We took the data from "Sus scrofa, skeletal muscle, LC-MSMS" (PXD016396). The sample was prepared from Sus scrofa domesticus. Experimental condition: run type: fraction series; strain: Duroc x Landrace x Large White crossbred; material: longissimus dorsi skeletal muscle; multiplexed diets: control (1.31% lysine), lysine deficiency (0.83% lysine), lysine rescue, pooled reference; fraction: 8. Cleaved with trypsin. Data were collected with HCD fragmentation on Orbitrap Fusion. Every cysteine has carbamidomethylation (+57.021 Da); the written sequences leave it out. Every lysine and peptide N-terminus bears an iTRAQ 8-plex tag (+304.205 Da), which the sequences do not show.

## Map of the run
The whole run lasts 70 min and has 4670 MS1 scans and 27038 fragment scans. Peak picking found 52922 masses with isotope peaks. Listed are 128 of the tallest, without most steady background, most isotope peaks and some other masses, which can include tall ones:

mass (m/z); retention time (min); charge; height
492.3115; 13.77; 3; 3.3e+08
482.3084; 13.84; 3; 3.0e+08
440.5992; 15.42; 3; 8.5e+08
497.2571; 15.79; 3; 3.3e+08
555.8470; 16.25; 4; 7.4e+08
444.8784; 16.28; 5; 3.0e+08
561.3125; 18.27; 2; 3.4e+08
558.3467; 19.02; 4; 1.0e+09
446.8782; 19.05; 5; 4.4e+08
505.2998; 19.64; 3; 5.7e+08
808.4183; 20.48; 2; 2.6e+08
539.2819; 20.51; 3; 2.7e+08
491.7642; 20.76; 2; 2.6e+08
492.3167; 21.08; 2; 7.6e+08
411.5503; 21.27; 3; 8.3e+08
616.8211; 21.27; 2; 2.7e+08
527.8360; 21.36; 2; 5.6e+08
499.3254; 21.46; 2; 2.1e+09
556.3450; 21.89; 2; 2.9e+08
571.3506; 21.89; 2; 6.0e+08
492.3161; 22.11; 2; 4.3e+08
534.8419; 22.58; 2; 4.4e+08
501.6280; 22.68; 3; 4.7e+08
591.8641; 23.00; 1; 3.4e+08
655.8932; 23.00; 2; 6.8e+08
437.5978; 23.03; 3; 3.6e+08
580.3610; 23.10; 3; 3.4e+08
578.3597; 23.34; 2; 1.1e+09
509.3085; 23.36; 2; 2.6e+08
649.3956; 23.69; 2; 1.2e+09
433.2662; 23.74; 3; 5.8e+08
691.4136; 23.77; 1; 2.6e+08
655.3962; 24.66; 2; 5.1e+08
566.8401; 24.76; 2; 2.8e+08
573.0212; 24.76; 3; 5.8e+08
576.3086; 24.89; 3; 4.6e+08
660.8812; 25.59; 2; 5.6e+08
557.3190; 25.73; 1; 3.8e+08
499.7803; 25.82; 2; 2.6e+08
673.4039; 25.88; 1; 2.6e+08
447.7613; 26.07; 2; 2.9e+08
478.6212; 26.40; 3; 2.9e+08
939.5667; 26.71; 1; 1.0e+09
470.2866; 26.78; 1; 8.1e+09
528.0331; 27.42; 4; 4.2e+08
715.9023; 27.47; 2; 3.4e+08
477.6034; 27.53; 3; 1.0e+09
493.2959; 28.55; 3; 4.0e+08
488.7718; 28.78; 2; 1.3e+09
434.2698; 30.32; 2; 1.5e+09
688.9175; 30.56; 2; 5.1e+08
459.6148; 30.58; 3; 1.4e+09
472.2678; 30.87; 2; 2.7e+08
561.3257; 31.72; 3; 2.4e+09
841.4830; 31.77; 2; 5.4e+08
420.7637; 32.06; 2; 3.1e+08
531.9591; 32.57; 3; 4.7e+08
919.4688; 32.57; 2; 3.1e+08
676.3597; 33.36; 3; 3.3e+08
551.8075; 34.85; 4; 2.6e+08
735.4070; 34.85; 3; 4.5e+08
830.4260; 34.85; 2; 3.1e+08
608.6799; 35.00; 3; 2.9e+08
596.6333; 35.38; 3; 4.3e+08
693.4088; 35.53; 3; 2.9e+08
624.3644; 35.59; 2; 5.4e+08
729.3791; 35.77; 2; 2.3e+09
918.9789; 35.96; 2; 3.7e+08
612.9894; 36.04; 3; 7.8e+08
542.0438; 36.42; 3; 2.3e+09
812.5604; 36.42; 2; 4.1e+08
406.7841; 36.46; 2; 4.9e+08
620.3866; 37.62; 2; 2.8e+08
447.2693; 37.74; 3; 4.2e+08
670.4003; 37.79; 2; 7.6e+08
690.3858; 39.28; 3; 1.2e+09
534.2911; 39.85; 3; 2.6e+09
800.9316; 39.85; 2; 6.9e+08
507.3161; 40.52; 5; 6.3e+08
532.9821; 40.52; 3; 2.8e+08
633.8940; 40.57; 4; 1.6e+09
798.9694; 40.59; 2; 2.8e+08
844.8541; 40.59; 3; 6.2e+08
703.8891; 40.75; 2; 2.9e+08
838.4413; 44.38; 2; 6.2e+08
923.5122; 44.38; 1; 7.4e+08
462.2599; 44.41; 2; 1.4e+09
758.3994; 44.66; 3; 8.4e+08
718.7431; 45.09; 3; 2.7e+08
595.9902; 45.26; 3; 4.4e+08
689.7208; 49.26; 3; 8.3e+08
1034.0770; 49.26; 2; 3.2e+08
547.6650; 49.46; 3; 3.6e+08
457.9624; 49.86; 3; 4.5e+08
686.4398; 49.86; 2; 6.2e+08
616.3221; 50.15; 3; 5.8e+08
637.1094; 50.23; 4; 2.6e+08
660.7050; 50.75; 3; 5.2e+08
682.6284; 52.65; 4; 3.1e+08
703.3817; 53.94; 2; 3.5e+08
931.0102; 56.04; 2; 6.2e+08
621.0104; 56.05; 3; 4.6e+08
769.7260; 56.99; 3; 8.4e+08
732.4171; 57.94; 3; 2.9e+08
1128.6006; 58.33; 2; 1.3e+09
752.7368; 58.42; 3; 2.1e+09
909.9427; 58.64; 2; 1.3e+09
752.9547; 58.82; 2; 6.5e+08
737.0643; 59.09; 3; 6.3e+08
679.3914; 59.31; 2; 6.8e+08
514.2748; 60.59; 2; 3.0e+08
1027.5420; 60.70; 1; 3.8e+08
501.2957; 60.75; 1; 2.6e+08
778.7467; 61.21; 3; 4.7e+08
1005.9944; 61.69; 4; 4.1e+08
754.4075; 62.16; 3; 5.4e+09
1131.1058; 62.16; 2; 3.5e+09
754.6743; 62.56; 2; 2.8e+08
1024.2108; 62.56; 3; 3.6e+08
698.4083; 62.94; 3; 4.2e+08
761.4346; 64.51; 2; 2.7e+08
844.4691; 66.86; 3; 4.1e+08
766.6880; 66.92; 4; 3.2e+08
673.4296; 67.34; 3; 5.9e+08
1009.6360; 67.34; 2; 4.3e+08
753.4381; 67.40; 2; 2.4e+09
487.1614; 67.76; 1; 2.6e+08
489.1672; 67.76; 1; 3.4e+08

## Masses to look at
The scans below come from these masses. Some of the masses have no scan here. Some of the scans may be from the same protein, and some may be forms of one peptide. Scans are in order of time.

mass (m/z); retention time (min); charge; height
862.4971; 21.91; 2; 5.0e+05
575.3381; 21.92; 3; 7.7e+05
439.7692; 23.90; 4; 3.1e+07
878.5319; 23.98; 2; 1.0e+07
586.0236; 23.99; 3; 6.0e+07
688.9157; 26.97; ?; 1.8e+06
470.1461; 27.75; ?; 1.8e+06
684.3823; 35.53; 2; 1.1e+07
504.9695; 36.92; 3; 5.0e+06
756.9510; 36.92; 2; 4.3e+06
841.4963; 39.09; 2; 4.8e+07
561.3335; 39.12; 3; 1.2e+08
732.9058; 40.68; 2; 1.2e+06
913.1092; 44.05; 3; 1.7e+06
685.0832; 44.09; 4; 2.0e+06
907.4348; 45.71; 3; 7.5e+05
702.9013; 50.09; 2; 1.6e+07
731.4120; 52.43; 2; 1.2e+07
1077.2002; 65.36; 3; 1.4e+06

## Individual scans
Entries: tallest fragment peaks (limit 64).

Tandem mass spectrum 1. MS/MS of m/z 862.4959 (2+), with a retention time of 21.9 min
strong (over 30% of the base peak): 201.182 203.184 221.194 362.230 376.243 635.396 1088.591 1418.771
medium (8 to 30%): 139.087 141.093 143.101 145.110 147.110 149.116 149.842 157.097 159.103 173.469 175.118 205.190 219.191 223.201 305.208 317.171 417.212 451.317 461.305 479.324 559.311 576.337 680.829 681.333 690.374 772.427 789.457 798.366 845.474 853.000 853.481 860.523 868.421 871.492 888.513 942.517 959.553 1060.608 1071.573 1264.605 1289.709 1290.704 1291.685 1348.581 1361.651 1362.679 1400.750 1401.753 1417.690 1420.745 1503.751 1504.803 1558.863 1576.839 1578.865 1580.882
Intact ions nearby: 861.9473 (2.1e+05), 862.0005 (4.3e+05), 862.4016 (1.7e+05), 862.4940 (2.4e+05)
Peak identities: 305.208 (cleaved tag), 451.317 (y1), 461.305 (b1), 559.311 (b2-NH3), 576.337 (b2), 635.396 (y3), 690.374 (b3), 772.427 (b4-NH3), 789.457 (b4), 853.000 (p-H2O(2+)), 853.481 (p-NH3(2+)), 860.523 (a5), 871.492 (b5-NH3), 888.513 (b5), 942.517 (b6-NH3), 959.553 (b6), 1071.573 (b7-NH3), 1088.591 (b7)
Candidate peptides:
1) RDNVVAEPSK via the M+1 peak (99%)

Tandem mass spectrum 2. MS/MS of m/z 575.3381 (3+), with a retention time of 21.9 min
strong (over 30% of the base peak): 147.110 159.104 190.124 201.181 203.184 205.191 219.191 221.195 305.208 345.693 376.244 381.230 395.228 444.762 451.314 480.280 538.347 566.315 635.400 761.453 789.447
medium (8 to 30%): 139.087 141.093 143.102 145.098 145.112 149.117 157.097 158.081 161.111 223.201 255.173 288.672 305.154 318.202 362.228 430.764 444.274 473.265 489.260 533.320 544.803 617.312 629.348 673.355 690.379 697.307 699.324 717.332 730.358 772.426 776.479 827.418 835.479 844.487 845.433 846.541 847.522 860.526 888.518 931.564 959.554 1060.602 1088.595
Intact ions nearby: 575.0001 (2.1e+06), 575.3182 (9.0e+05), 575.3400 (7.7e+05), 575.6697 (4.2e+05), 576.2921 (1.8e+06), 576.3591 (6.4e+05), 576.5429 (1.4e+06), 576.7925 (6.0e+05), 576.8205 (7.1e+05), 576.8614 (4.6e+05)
Peak identities: 288.672 (b2(2+)), 305.208 (cleaved tag), 318.202 (y3(2+)), 345.693 (b3(2+)), 395.228 (b4(2+)), 444.762 (b5(2+)), 451.314 (y1), 480.280 (b6(2+)), 538.347 (y2), 544.803 (b7(2+)), 635.400 (y3), 673.355 (b3-NH3), 690.379 (b3), 761.453 (a4), 772.426 (b4-NH3), 789.447 (b4), 835.479 (y5), 860.526 (a5), 888.518 (b5), 931.564 (a6), 959.554 (b6), 1060.602 (a7), 1088.595 (b7)
Candidate peptides:
1) RDNVVAEPSK via the M+1 peak (99%)

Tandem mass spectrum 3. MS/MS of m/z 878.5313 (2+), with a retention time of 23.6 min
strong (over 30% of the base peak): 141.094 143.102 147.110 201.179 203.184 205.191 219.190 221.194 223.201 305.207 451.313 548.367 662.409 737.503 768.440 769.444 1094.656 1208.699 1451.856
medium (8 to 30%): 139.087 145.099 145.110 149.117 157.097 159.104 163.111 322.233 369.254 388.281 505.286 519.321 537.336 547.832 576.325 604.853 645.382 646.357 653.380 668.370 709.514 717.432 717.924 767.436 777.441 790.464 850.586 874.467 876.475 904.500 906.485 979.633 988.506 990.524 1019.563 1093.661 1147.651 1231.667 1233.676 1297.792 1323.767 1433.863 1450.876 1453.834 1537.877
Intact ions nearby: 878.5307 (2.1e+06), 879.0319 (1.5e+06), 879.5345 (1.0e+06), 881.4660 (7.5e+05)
Peak identities: 451.313 (y1), 547.832 (b4(2+)), 548.367 (y2), 604.853 (b5(2+)), 645.382 (y3-NH3), 653.380 (b6(2+)), 662.409 (y3), 709.514 (a1), 737.503 (b1), 777.441 (y4), 850.586 (b2), 906.485 (y5), 979.633 (b3), 1019.563 (y6), 1094.656 (b4), 1208.699 (b5)
Candidate peptides:
1) KLEDNPK (99%)

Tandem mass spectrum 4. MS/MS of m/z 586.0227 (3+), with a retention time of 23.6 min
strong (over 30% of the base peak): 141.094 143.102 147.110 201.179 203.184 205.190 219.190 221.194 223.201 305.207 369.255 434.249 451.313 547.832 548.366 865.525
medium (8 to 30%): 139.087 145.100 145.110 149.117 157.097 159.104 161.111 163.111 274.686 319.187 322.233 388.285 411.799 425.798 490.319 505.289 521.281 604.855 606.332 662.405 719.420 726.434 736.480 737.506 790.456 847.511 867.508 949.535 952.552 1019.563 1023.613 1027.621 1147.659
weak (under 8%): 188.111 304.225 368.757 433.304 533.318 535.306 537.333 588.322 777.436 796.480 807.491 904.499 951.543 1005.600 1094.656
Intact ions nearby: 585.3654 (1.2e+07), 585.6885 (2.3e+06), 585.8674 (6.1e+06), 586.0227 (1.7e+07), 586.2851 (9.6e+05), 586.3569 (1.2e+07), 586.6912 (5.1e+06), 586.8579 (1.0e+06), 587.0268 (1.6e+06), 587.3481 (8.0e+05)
The same neutral mass as scan 3, at another charge and at about the same time. Recurring here: scan 3's b4, b4(2+), b5(2+), y1, y2, y3, y4 and y6.
Peak identities: 274.686 (y2(2+)), 305.207 (cleaved tag), 369.255 (b1(2+)), 425.798 (b2(2+)), 433.304 (y1-H2O), 451.313 (y1), 490.319 (b3(2+)), 547.832 (b4(2+)), 548.366 (y2), 604.855 (b5(2+)), 662.405 (y3), 737.506 (b1), 777.436 (y4), 1019.563 (y6), 1094.656 (b4)
Candidate peptides:
1) KLEDNPK (99%)

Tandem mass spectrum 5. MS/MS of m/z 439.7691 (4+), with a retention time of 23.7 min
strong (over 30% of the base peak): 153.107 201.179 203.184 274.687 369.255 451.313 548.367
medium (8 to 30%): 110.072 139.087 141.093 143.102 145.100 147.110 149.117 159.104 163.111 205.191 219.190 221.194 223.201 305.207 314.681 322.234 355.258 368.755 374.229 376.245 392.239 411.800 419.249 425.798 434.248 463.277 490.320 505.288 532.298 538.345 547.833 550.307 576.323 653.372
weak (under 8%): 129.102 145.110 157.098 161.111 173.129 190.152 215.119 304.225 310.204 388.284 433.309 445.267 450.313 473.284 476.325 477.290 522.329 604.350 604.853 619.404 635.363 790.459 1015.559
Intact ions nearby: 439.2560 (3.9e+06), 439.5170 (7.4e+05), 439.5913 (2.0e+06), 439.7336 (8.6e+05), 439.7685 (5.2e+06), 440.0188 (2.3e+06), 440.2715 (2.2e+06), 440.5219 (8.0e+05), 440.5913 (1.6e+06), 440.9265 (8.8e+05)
The same neutral mass as scan 3, in a different charge state and at about the same time. Recurring here: scan 3's b4(2+), b5(2+), y1 and y2.
Peak identities: 274.687 (y2(2+)), 305.207 (cleaved tag), 369.255 (b1(2+)), 425.798 (b2(2+)), 451.313 (y1), 490.320 (b3(2+)), 547.833 (b4(2+)), 548.367 (y2), 604.853 (b5(2+))
Candidate peptides:
1) KLEDNPK (99%)

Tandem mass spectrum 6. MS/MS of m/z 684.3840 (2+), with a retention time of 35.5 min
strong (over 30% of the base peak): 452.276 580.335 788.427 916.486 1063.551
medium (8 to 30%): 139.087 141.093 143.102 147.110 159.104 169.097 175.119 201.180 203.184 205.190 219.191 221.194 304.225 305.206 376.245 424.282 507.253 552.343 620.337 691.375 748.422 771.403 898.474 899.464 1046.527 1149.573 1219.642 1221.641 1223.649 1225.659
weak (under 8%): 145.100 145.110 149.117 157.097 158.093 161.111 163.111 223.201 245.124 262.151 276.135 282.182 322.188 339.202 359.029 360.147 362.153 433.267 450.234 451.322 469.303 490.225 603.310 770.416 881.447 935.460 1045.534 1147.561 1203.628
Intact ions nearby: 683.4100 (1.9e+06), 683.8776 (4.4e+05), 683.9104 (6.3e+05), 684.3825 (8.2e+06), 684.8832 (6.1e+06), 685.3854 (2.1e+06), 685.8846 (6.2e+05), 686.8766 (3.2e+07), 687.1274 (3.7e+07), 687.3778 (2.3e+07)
Peak identities: 158.093 (y1-NH3), 169.097 (internal PA), 175.119 (y1), 245.124 (y2-NH3), 262.151 (y2), 282.182 (internal PAI), 339.202 (internal PAIG), 424.282 (a1), 450.234 (y4), 490.225 (y5-NH3), 507.253 (y5), 552.343 (a2), 580.335 (b2), 603.310 (y6-NH3), 620.337 (y6), 691.375 (y7), 770.416 (y8-H2O), 771.403 (y8-NH3), 788.427 (y8), 898.474 (y9-H2O), 899.464 (y9-NH3), 916.486 (y9)
Candidate peptides:
1) FQPAIGSTSR (99%)

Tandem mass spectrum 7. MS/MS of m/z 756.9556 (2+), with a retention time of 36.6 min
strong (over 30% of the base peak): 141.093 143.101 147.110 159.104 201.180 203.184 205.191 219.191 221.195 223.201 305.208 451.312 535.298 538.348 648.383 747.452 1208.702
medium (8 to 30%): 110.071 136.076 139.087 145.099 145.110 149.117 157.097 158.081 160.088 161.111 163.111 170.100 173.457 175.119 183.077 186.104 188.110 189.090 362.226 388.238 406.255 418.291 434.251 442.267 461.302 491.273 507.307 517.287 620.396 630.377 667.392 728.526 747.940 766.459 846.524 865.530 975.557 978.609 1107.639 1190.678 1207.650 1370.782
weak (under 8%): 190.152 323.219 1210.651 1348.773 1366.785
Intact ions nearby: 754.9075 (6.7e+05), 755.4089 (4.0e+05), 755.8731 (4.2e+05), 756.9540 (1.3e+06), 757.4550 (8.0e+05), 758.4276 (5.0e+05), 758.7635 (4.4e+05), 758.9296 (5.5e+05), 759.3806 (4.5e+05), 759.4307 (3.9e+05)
Peak identities: 406.255 (b1), 451.312 (y1), 507.307 (a2), 517.287 (b2-H2O), 535.298 (b2), 538.348 (y2), 620.396 (a3), 630.377 (b3-H2O), 648.383 (b3), 667.392 (y3), 747.452 (b4), 747.940 (p-H2O(2+)), 766.459 (y4), 846.524 (b5), 865.530 (y5), 975.557 (b6), 978.609 (y6), 1107.639 (y7)
Candidate peptides:
1) TEIVVESK (99%)

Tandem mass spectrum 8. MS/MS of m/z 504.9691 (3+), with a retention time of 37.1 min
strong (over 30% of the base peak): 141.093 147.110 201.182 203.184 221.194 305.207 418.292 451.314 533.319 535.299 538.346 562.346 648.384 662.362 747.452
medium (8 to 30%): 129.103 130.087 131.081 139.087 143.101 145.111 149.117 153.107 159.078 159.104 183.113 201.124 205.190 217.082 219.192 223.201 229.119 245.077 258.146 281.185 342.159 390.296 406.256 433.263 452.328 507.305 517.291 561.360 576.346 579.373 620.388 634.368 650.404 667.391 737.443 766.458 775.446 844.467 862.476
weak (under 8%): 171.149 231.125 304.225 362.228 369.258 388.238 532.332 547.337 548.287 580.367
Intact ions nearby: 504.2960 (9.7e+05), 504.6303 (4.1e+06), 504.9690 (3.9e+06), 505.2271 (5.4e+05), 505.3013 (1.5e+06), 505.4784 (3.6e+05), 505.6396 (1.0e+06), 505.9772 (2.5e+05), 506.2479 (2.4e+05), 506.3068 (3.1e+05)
Same neutral mass as scan 7, in a different charge state. The peaks in common include scan 7's b1, b2, b3, b4, y1, y2, y3 and y4.
Peak identities: 406.256 (b1), 433.263 (y5(2+)), 451.314 (y1), 507.305 (a2), 517.291 (b2-H2O), 535.299 (b2), 538.346 (y2), 620.388 (a3), 648.384 (b3), 667.391 (y3), 747.452 (b4), 766.458 (y4)
Candidate peptides:
1) TEIVVESK (99%)

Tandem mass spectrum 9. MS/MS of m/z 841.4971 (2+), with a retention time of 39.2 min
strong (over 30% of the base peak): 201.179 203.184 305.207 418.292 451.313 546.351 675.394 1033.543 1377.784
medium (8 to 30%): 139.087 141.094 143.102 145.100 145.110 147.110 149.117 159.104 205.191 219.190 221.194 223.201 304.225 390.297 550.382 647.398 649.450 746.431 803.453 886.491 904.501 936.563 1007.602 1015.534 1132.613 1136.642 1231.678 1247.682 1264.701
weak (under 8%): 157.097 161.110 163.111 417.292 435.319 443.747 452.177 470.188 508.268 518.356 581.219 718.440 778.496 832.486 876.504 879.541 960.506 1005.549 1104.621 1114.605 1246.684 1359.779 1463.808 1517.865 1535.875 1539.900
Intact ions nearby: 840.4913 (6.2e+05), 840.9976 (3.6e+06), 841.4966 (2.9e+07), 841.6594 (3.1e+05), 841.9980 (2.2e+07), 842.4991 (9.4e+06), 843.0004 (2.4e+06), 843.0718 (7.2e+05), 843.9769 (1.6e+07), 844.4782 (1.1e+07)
Peak identities: 390.297 (a1), 418.292 (b1), 451.313 (y1), 518.356 (a2), 546.351 (b2), 550.382 (y2), 647.398 (a3), 649.450 (y3), 675.394 (b3), 718.440 (a4), 746.431 (b4), 778.496 (y4), 803.453 (b5), 832.486 (p-H2O(2+)), 876.504 (a6), 879.541 (y5), 886.491 (b6-H2O), 904.501 (b6), 936.563 (y6), 1005.549 (a7), 1007.602 (y7), 1015.534 (b7-H2O), 1033.543 (b7), 1104.621 (a8), 1114.605 (b8-H2O), 1132.613 (b8), 1136.642 (y8), 1231.678 (b9), 1246.684 (y9-H2O), 1247.682 (y9-NH3), 1264.701 (y9)
Candidate peptides:
1) IQEAGTEVVK (99%)

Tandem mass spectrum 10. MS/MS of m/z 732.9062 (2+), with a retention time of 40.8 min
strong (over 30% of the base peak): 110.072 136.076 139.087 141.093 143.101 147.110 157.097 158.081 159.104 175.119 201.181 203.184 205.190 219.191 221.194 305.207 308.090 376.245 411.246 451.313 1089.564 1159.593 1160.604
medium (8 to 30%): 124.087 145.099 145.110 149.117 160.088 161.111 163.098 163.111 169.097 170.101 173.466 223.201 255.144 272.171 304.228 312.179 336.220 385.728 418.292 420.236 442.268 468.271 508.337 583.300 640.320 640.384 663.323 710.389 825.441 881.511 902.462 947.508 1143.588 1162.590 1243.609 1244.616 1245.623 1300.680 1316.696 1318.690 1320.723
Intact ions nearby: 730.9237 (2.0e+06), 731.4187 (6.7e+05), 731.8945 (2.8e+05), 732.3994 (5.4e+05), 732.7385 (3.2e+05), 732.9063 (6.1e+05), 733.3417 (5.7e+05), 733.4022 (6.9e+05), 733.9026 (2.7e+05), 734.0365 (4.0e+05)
Peak identities: 175.119 (y1), 255.144 (y2-NH3), 272.171 (y2), 312.179 (y6-NH3(2+)), 376.245 (b1), 640.384 (y6), 825.441 (b5), 1089.564 (y10)
Candidate peptides:
1) ATSFNPSLAPR (65%)
2) anything else (35%)

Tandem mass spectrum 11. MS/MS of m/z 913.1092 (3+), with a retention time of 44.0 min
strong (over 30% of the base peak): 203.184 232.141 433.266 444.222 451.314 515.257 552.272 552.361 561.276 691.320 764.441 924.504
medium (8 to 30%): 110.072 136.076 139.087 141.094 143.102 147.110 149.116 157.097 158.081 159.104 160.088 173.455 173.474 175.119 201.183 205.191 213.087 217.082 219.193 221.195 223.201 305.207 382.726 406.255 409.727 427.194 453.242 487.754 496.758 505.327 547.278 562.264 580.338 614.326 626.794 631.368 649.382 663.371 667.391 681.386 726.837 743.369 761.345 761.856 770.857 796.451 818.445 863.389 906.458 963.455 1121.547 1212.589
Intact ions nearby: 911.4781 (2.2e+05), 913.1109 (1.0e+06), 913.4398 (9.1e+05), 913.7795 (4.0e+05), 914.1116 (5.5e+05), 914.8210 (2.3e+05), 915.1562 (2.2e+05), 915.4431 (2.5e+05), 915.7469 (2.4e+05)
Peak identities: 110.072 (immonium H), 213.087 (internal PD), 217.082 (internal SE), 382.726 (y4(2+)), 409.727 (b4(2+)), 433.266 (b1), 451.314 (y1), 453.242 (b5(2+)), 487.754 (b6-H2O(2+)), 496.758 (b6(2+)), 552.272 (b7-H2O(2+)), 552.361 (y2), 561.276 (b7(2+)), 580.338 (b2), 626.794 (b8(2+)), 649.382 (y3-H2O), 663.371 (b3-H2O), 667.391 (y3), 681.386 (b3), 691.320 (b9(2+)), 726.837 (b10(2+)), 743.369 (y11(2+)), 761.345 (b11-H2O(2+)), 764.441 (y4), 818.445 (b4), 863.389 (b13(2+)), 1121.547 (b7)
Candidate peptides:
1) QFTHSSEMEASADTFPDTK (99%)

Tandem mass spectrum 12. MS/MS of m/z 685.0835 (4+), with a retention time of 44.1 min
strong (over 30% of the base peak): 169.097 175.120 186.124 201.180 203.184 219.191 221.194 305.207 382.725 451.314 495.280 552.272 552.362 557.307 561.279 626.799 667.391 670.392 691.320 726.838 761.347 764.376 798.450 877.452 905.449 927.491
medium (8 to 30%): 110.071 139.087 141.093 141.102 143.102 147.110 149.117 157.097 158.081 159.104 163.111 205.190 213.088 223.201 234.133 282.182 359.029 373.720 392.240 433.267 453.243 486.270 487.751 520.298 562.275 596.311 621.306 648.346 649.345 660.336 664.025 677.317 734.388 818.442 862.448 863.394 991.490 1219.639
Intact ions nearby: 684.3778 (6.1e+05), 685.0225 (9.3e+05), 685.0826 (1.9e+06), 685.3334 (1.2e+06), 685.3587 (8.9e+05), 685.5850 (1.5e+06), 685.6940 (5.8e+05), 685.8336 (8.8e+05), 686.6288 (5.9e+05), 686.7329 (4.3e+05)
The same neutral mass as scan 11, at another charge and at about the same time. Shared peaks include that scan's b8(2+), b9(2+), b10(2+), b13(2+), y1, y2, y3 and y4(2+).
Peak identities: 110.071 (immonium H), 373.720 (y4-H2O(2+)), 382.725 (y4(2+)), 433.267 (b1), 451.314 (y1), 453.243 (b5(2+)), 487.751 (b6-H2O(2+)), 552.272 (b7-H2O(2+)), 552.362 (y2), 561.279 (b7(2+)), 626.799 (b8(2+)), 667.391 (y3), 691.320 (b9(2+)), 726.838 (b10(2+)), 761.347 (b11-H2O(2+)), 818.442 (b4), 863.394 (b13(2+))
Candidate peptides:
1) QFTHSSEMEASADTFPDTK (99%)

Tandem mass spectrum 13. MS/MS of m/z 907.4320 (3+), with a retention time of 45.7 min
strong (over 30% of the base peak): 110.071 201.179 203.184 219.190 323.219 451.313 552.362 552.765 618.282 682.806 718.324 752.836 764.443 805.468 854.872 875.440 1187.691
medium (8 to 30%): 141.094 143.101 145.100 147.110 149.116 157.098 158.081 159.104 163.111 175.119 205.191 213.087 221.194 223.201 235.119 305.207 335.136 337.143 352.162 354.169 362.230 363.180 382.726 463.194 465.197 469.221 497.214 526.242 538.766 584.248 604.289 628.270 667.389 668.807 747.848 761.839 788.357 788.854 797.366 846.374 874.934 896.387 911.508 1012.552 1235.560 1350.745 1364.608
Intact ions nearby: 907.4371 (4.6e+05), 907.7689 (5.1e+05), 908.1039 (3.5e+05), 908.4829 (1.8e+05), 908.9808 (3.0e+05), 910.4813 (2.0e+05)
Compared with scan 12, the neutral mass is about 17.03 Da lighter. The peaks in common include that scan's y1, y2, y3 and y4(2+). Shifted by that mass, divided by the ion's charge: that scan's b7(2+) to 552.765, b8(2+) to 618.282, b9(2+) to 682.806, b10(2+) to 718.324, b13(2+) to 854.872.
Peak identities: 110.071 (immonium H), 213.087 (internal PD), 382.726 (y4(2+)), 451.313 (y1), 552.362 (y2), 552.765 (b7(2+)), 618.282 (b8(2+)), 667.389 (y3), 682.806 (b9(2+)), 718.324 (b10(2+)), 752.836 (b11-H2O(2+)), 761.839 (b11(2+)), 764.443 (y4), 788.357 (b12-H2O(2+)), 788.854 (b12-H2O(2+) M+1), 797.366 (b12(2+)), 854.872 (b13(2+)), 896.387 (b14-H2O(2+)), 911.508 (y5), 1012.552 (y6), 1235.560 (b8), 1364.608 (b9)
Candidate peptides:
1) Q[Ammonia-loss]FTHSSEMEASADTFPDTK (65%)
2) anything else (35%)

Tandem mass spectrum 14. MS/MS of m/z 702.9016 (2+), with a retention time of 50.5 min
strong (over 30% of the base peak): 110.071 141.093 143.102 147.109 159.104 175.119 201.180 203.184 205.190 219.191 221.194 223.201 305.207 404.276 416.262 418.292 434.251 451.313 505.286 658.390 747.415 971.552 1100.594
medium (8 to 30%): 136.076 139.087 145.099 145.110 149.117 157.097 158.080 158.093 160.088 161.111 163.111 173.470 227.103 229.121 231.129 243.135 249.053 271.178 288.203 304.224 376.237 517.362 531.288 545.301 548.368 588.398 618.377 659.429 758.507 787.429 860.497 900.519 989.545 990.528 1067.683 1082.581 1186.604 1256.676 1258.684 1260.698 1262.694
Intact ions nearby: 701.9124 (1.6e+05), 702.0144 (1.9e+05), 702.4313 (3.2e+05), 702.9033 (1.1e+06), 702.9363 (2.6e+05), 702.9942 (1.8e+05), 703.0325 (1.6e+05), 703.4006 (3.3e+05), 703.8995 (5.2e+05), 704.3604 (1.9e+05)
Peak identities: 158.093 (y1-NH3), 175.119 (y1), 271.178 (y2-NH3), 288.203 (y2), 416.262 (y3), 434.251 (b1), 505.286 (b2), 545.301 (y4), 618.377 (b3), 658.390 (y5), 747.415 (b4), 787.429 (y6), 860.497 (b5), 900.519 (y7), 971.552 (y8), 989.545 (b6), 1100.594 (b7-NH3)
Candidate peptides:
1) EALELEQLR (99%)

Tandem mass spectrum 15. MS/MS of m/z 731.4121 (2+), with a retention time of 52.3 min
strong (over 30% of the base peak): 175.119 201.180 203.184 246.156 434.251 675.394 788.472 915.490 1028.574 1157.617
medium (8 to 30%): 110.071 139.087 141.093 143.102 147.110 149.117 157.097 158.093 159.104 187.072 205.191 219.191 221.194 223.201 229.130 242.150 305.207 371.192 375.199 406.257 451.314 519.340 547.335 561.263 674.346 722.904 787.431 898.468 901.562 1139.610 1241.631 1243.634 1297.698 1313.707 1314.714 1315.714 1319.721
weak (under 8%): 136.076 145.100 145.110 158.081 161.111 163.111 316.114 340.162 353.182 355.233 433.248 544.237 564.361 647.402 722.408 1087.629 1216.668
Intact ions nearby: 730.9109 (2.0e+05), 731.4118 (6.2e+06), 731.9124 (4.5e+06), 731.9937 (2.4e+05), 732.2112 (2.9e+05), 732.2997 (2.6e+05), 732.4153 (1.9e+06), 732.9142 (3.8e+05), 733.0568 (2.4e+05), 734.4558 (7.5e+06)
Peak identities: 158.093 (y1-NH3), 175.119 (y1), 187.072 (internal GE), 229.130 (y2-NH3), 242.150 (internal LQ), 246.156 (y2), 316.114 (internal GEE), 355.233 (internal LQL), 375.199 (y3), 406.257 (a1), 434.251 (b1), 519.340 (a2), 544.237 (y5-NH3), 547.335 (b2), 561.263 (y5), 647.402 (a3), 674.346 (y6), 675.394 (b3), 722.408 (p-H2O(2+)), 722.904 (p-NH3(2+)), 787.431 (y7), 788.472 (b4), 898.468 (y8-NH3), 901.562 (b5), 915.490 (y8), 1028.574 (y9), 1087.629 (b7), 1216.668 (b8)
Candidate peptides:
1) ELQLLGEEAR (99%)

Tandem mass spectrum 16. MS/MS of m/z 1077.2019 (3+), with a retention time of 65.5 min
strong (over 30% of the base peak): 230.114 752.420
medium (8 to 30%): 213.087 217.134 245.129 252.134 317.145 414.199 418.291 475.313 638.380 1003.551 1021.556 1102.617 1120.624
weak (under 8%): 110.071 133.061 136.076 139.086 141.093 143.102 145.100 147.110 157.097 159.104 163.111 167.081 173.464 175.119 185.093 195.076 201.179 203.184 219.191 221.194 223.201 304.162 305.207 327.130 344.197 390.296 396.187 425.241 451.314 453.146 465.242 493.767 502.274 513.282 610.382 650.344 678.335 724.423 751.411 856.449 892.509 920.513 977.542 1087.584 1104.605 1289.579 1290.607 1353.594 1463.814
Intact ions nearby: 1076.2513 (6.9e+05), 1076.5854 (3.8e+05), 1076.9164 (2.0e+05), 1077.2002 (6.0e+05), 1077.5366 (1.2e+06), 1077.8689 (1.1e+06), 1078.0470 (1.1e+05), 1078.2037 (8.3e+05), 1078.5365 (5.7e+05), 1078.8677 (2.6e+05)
Peak identities: 110.071 (immonium H), 133.061 (y1), 136.076 (immonium Y), 157.097 (internal PS-CO), 167.081 (internal PS-H2O), 185.093 (internal PS), 213.087 (y2-NH3), 217.134 (internal PF-CO), 230.114 (y2), 245.129 (internal PF), 317.145 (y3), 344.197 (internal VPF), 390.296 (a1), 396.187 (y4-H2O), 414.199 (y4), 418.291 (b1), 475.313 (b2), 610.382 (a3), 638.380 (b3), 678.335 (internal PISGWH), 724.423 (a4), 752.420 (b4), 920.513 (b6), 1003.551 (b7-H2O), 1021.556 (b7), 1102.617 (b8-H2O), 1120.624 (b8), 1463.814 (b11)
Candidate peptides:
1) IGYNPATVPFVPISGWHGDNM[Oxidation]LEPSPN (55%)
2) IGYNPATVPFVP[Oxidation]ISGWHGDNMLEPSPN (15%)
3) IGYNPATVPFVPISGW[Oxidation]HGDNMLEPSPN (10%)
4) IGYNPATVPFVPISGWH[Oxidation]GDNMLEPSPN (5%)
Positional isomers that this scan does not fully resolve.

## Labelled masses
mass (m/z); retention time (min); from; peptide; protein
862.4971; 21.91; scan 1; RDNVVAEPSK via the M+1 peak; IF rod domain-containing protein (A0A8D1IC22)
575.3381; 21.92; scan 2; RDNVVAEPSK via the M+1 peak; IF rod domain-containing protein (A0A8D1IC22)
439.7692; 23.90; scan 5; KLEDNPK; EEF1A2
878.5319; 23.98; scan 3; KLEDNPK; EEF1A2
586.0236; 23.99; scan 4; KLEDNPK; EEF1A2
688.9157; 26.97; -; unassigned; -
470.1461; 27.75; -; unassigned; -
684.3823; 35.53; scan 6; FQPAIGSTSR; IF rod domain-containing protein (A0A8D1IC22)
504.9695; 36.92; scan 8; TEIVVESK; IF rod domain-containing protein (A0A8D1IC22)
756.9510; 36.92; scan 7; TEIVVESK; IF rod domain-containing protein (A0A8D1IC22)
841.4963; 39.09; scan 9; IQEAGTEVVK; MDH2
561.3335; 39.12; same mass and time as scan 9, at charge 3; IQEAGTEVVK; MDH2
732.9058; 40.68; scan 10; ATSFNPSLAPR (uncertain); IF rod domain-containing protein (A0A8D1IC22), if the peptide is right
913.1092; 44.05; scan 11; QFTHSSEMEASADTFPDTK; IF rod domain-containing protein (A0A8D1IC22)
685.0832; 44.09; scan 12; QFTHSSEMEASADTFPDTK; IF rod domain-containing protein (A0A8D1IC22)
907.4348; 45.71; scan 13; Q[Ammonia-loss]FTHSSEMEASADTFPDTK (uncertain); IF rod domain-containing protein (A0A8D1IC22), if the peptide is right
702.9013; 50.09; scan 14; EALELEQLR; IF rod domain-containing protein (A0A8D1IC22)
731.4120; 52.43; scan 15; ELQLLGEEAR; IF rod domain-containing protein (A0A8D1IC22)
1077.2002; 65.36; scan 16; IGYNPATVPFVPISGWHGDNM[Oxidation]LEPSPN (site uncertain); EEF1A2

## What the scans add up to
- Scans 1, 2, 6, 7, 8, 11, 12, 14 and 15: 6 peptides of IF rod domain-containing protein (A0A8D1IC22). These scans cover residues 94-103, 240-248, 376-385, 465-474, 639-657 and 674-681 of its 1561 residues. Scans 10 and 13 may belong here too.
- Scans 3, 4, 5 and 16: 2 peptides of Eukaryotic translation elongation factor 1 alpha 2 (EEF1A2, A0A8D0T428). These scans cover residues 366-392 and 571-577 of its 648 residues.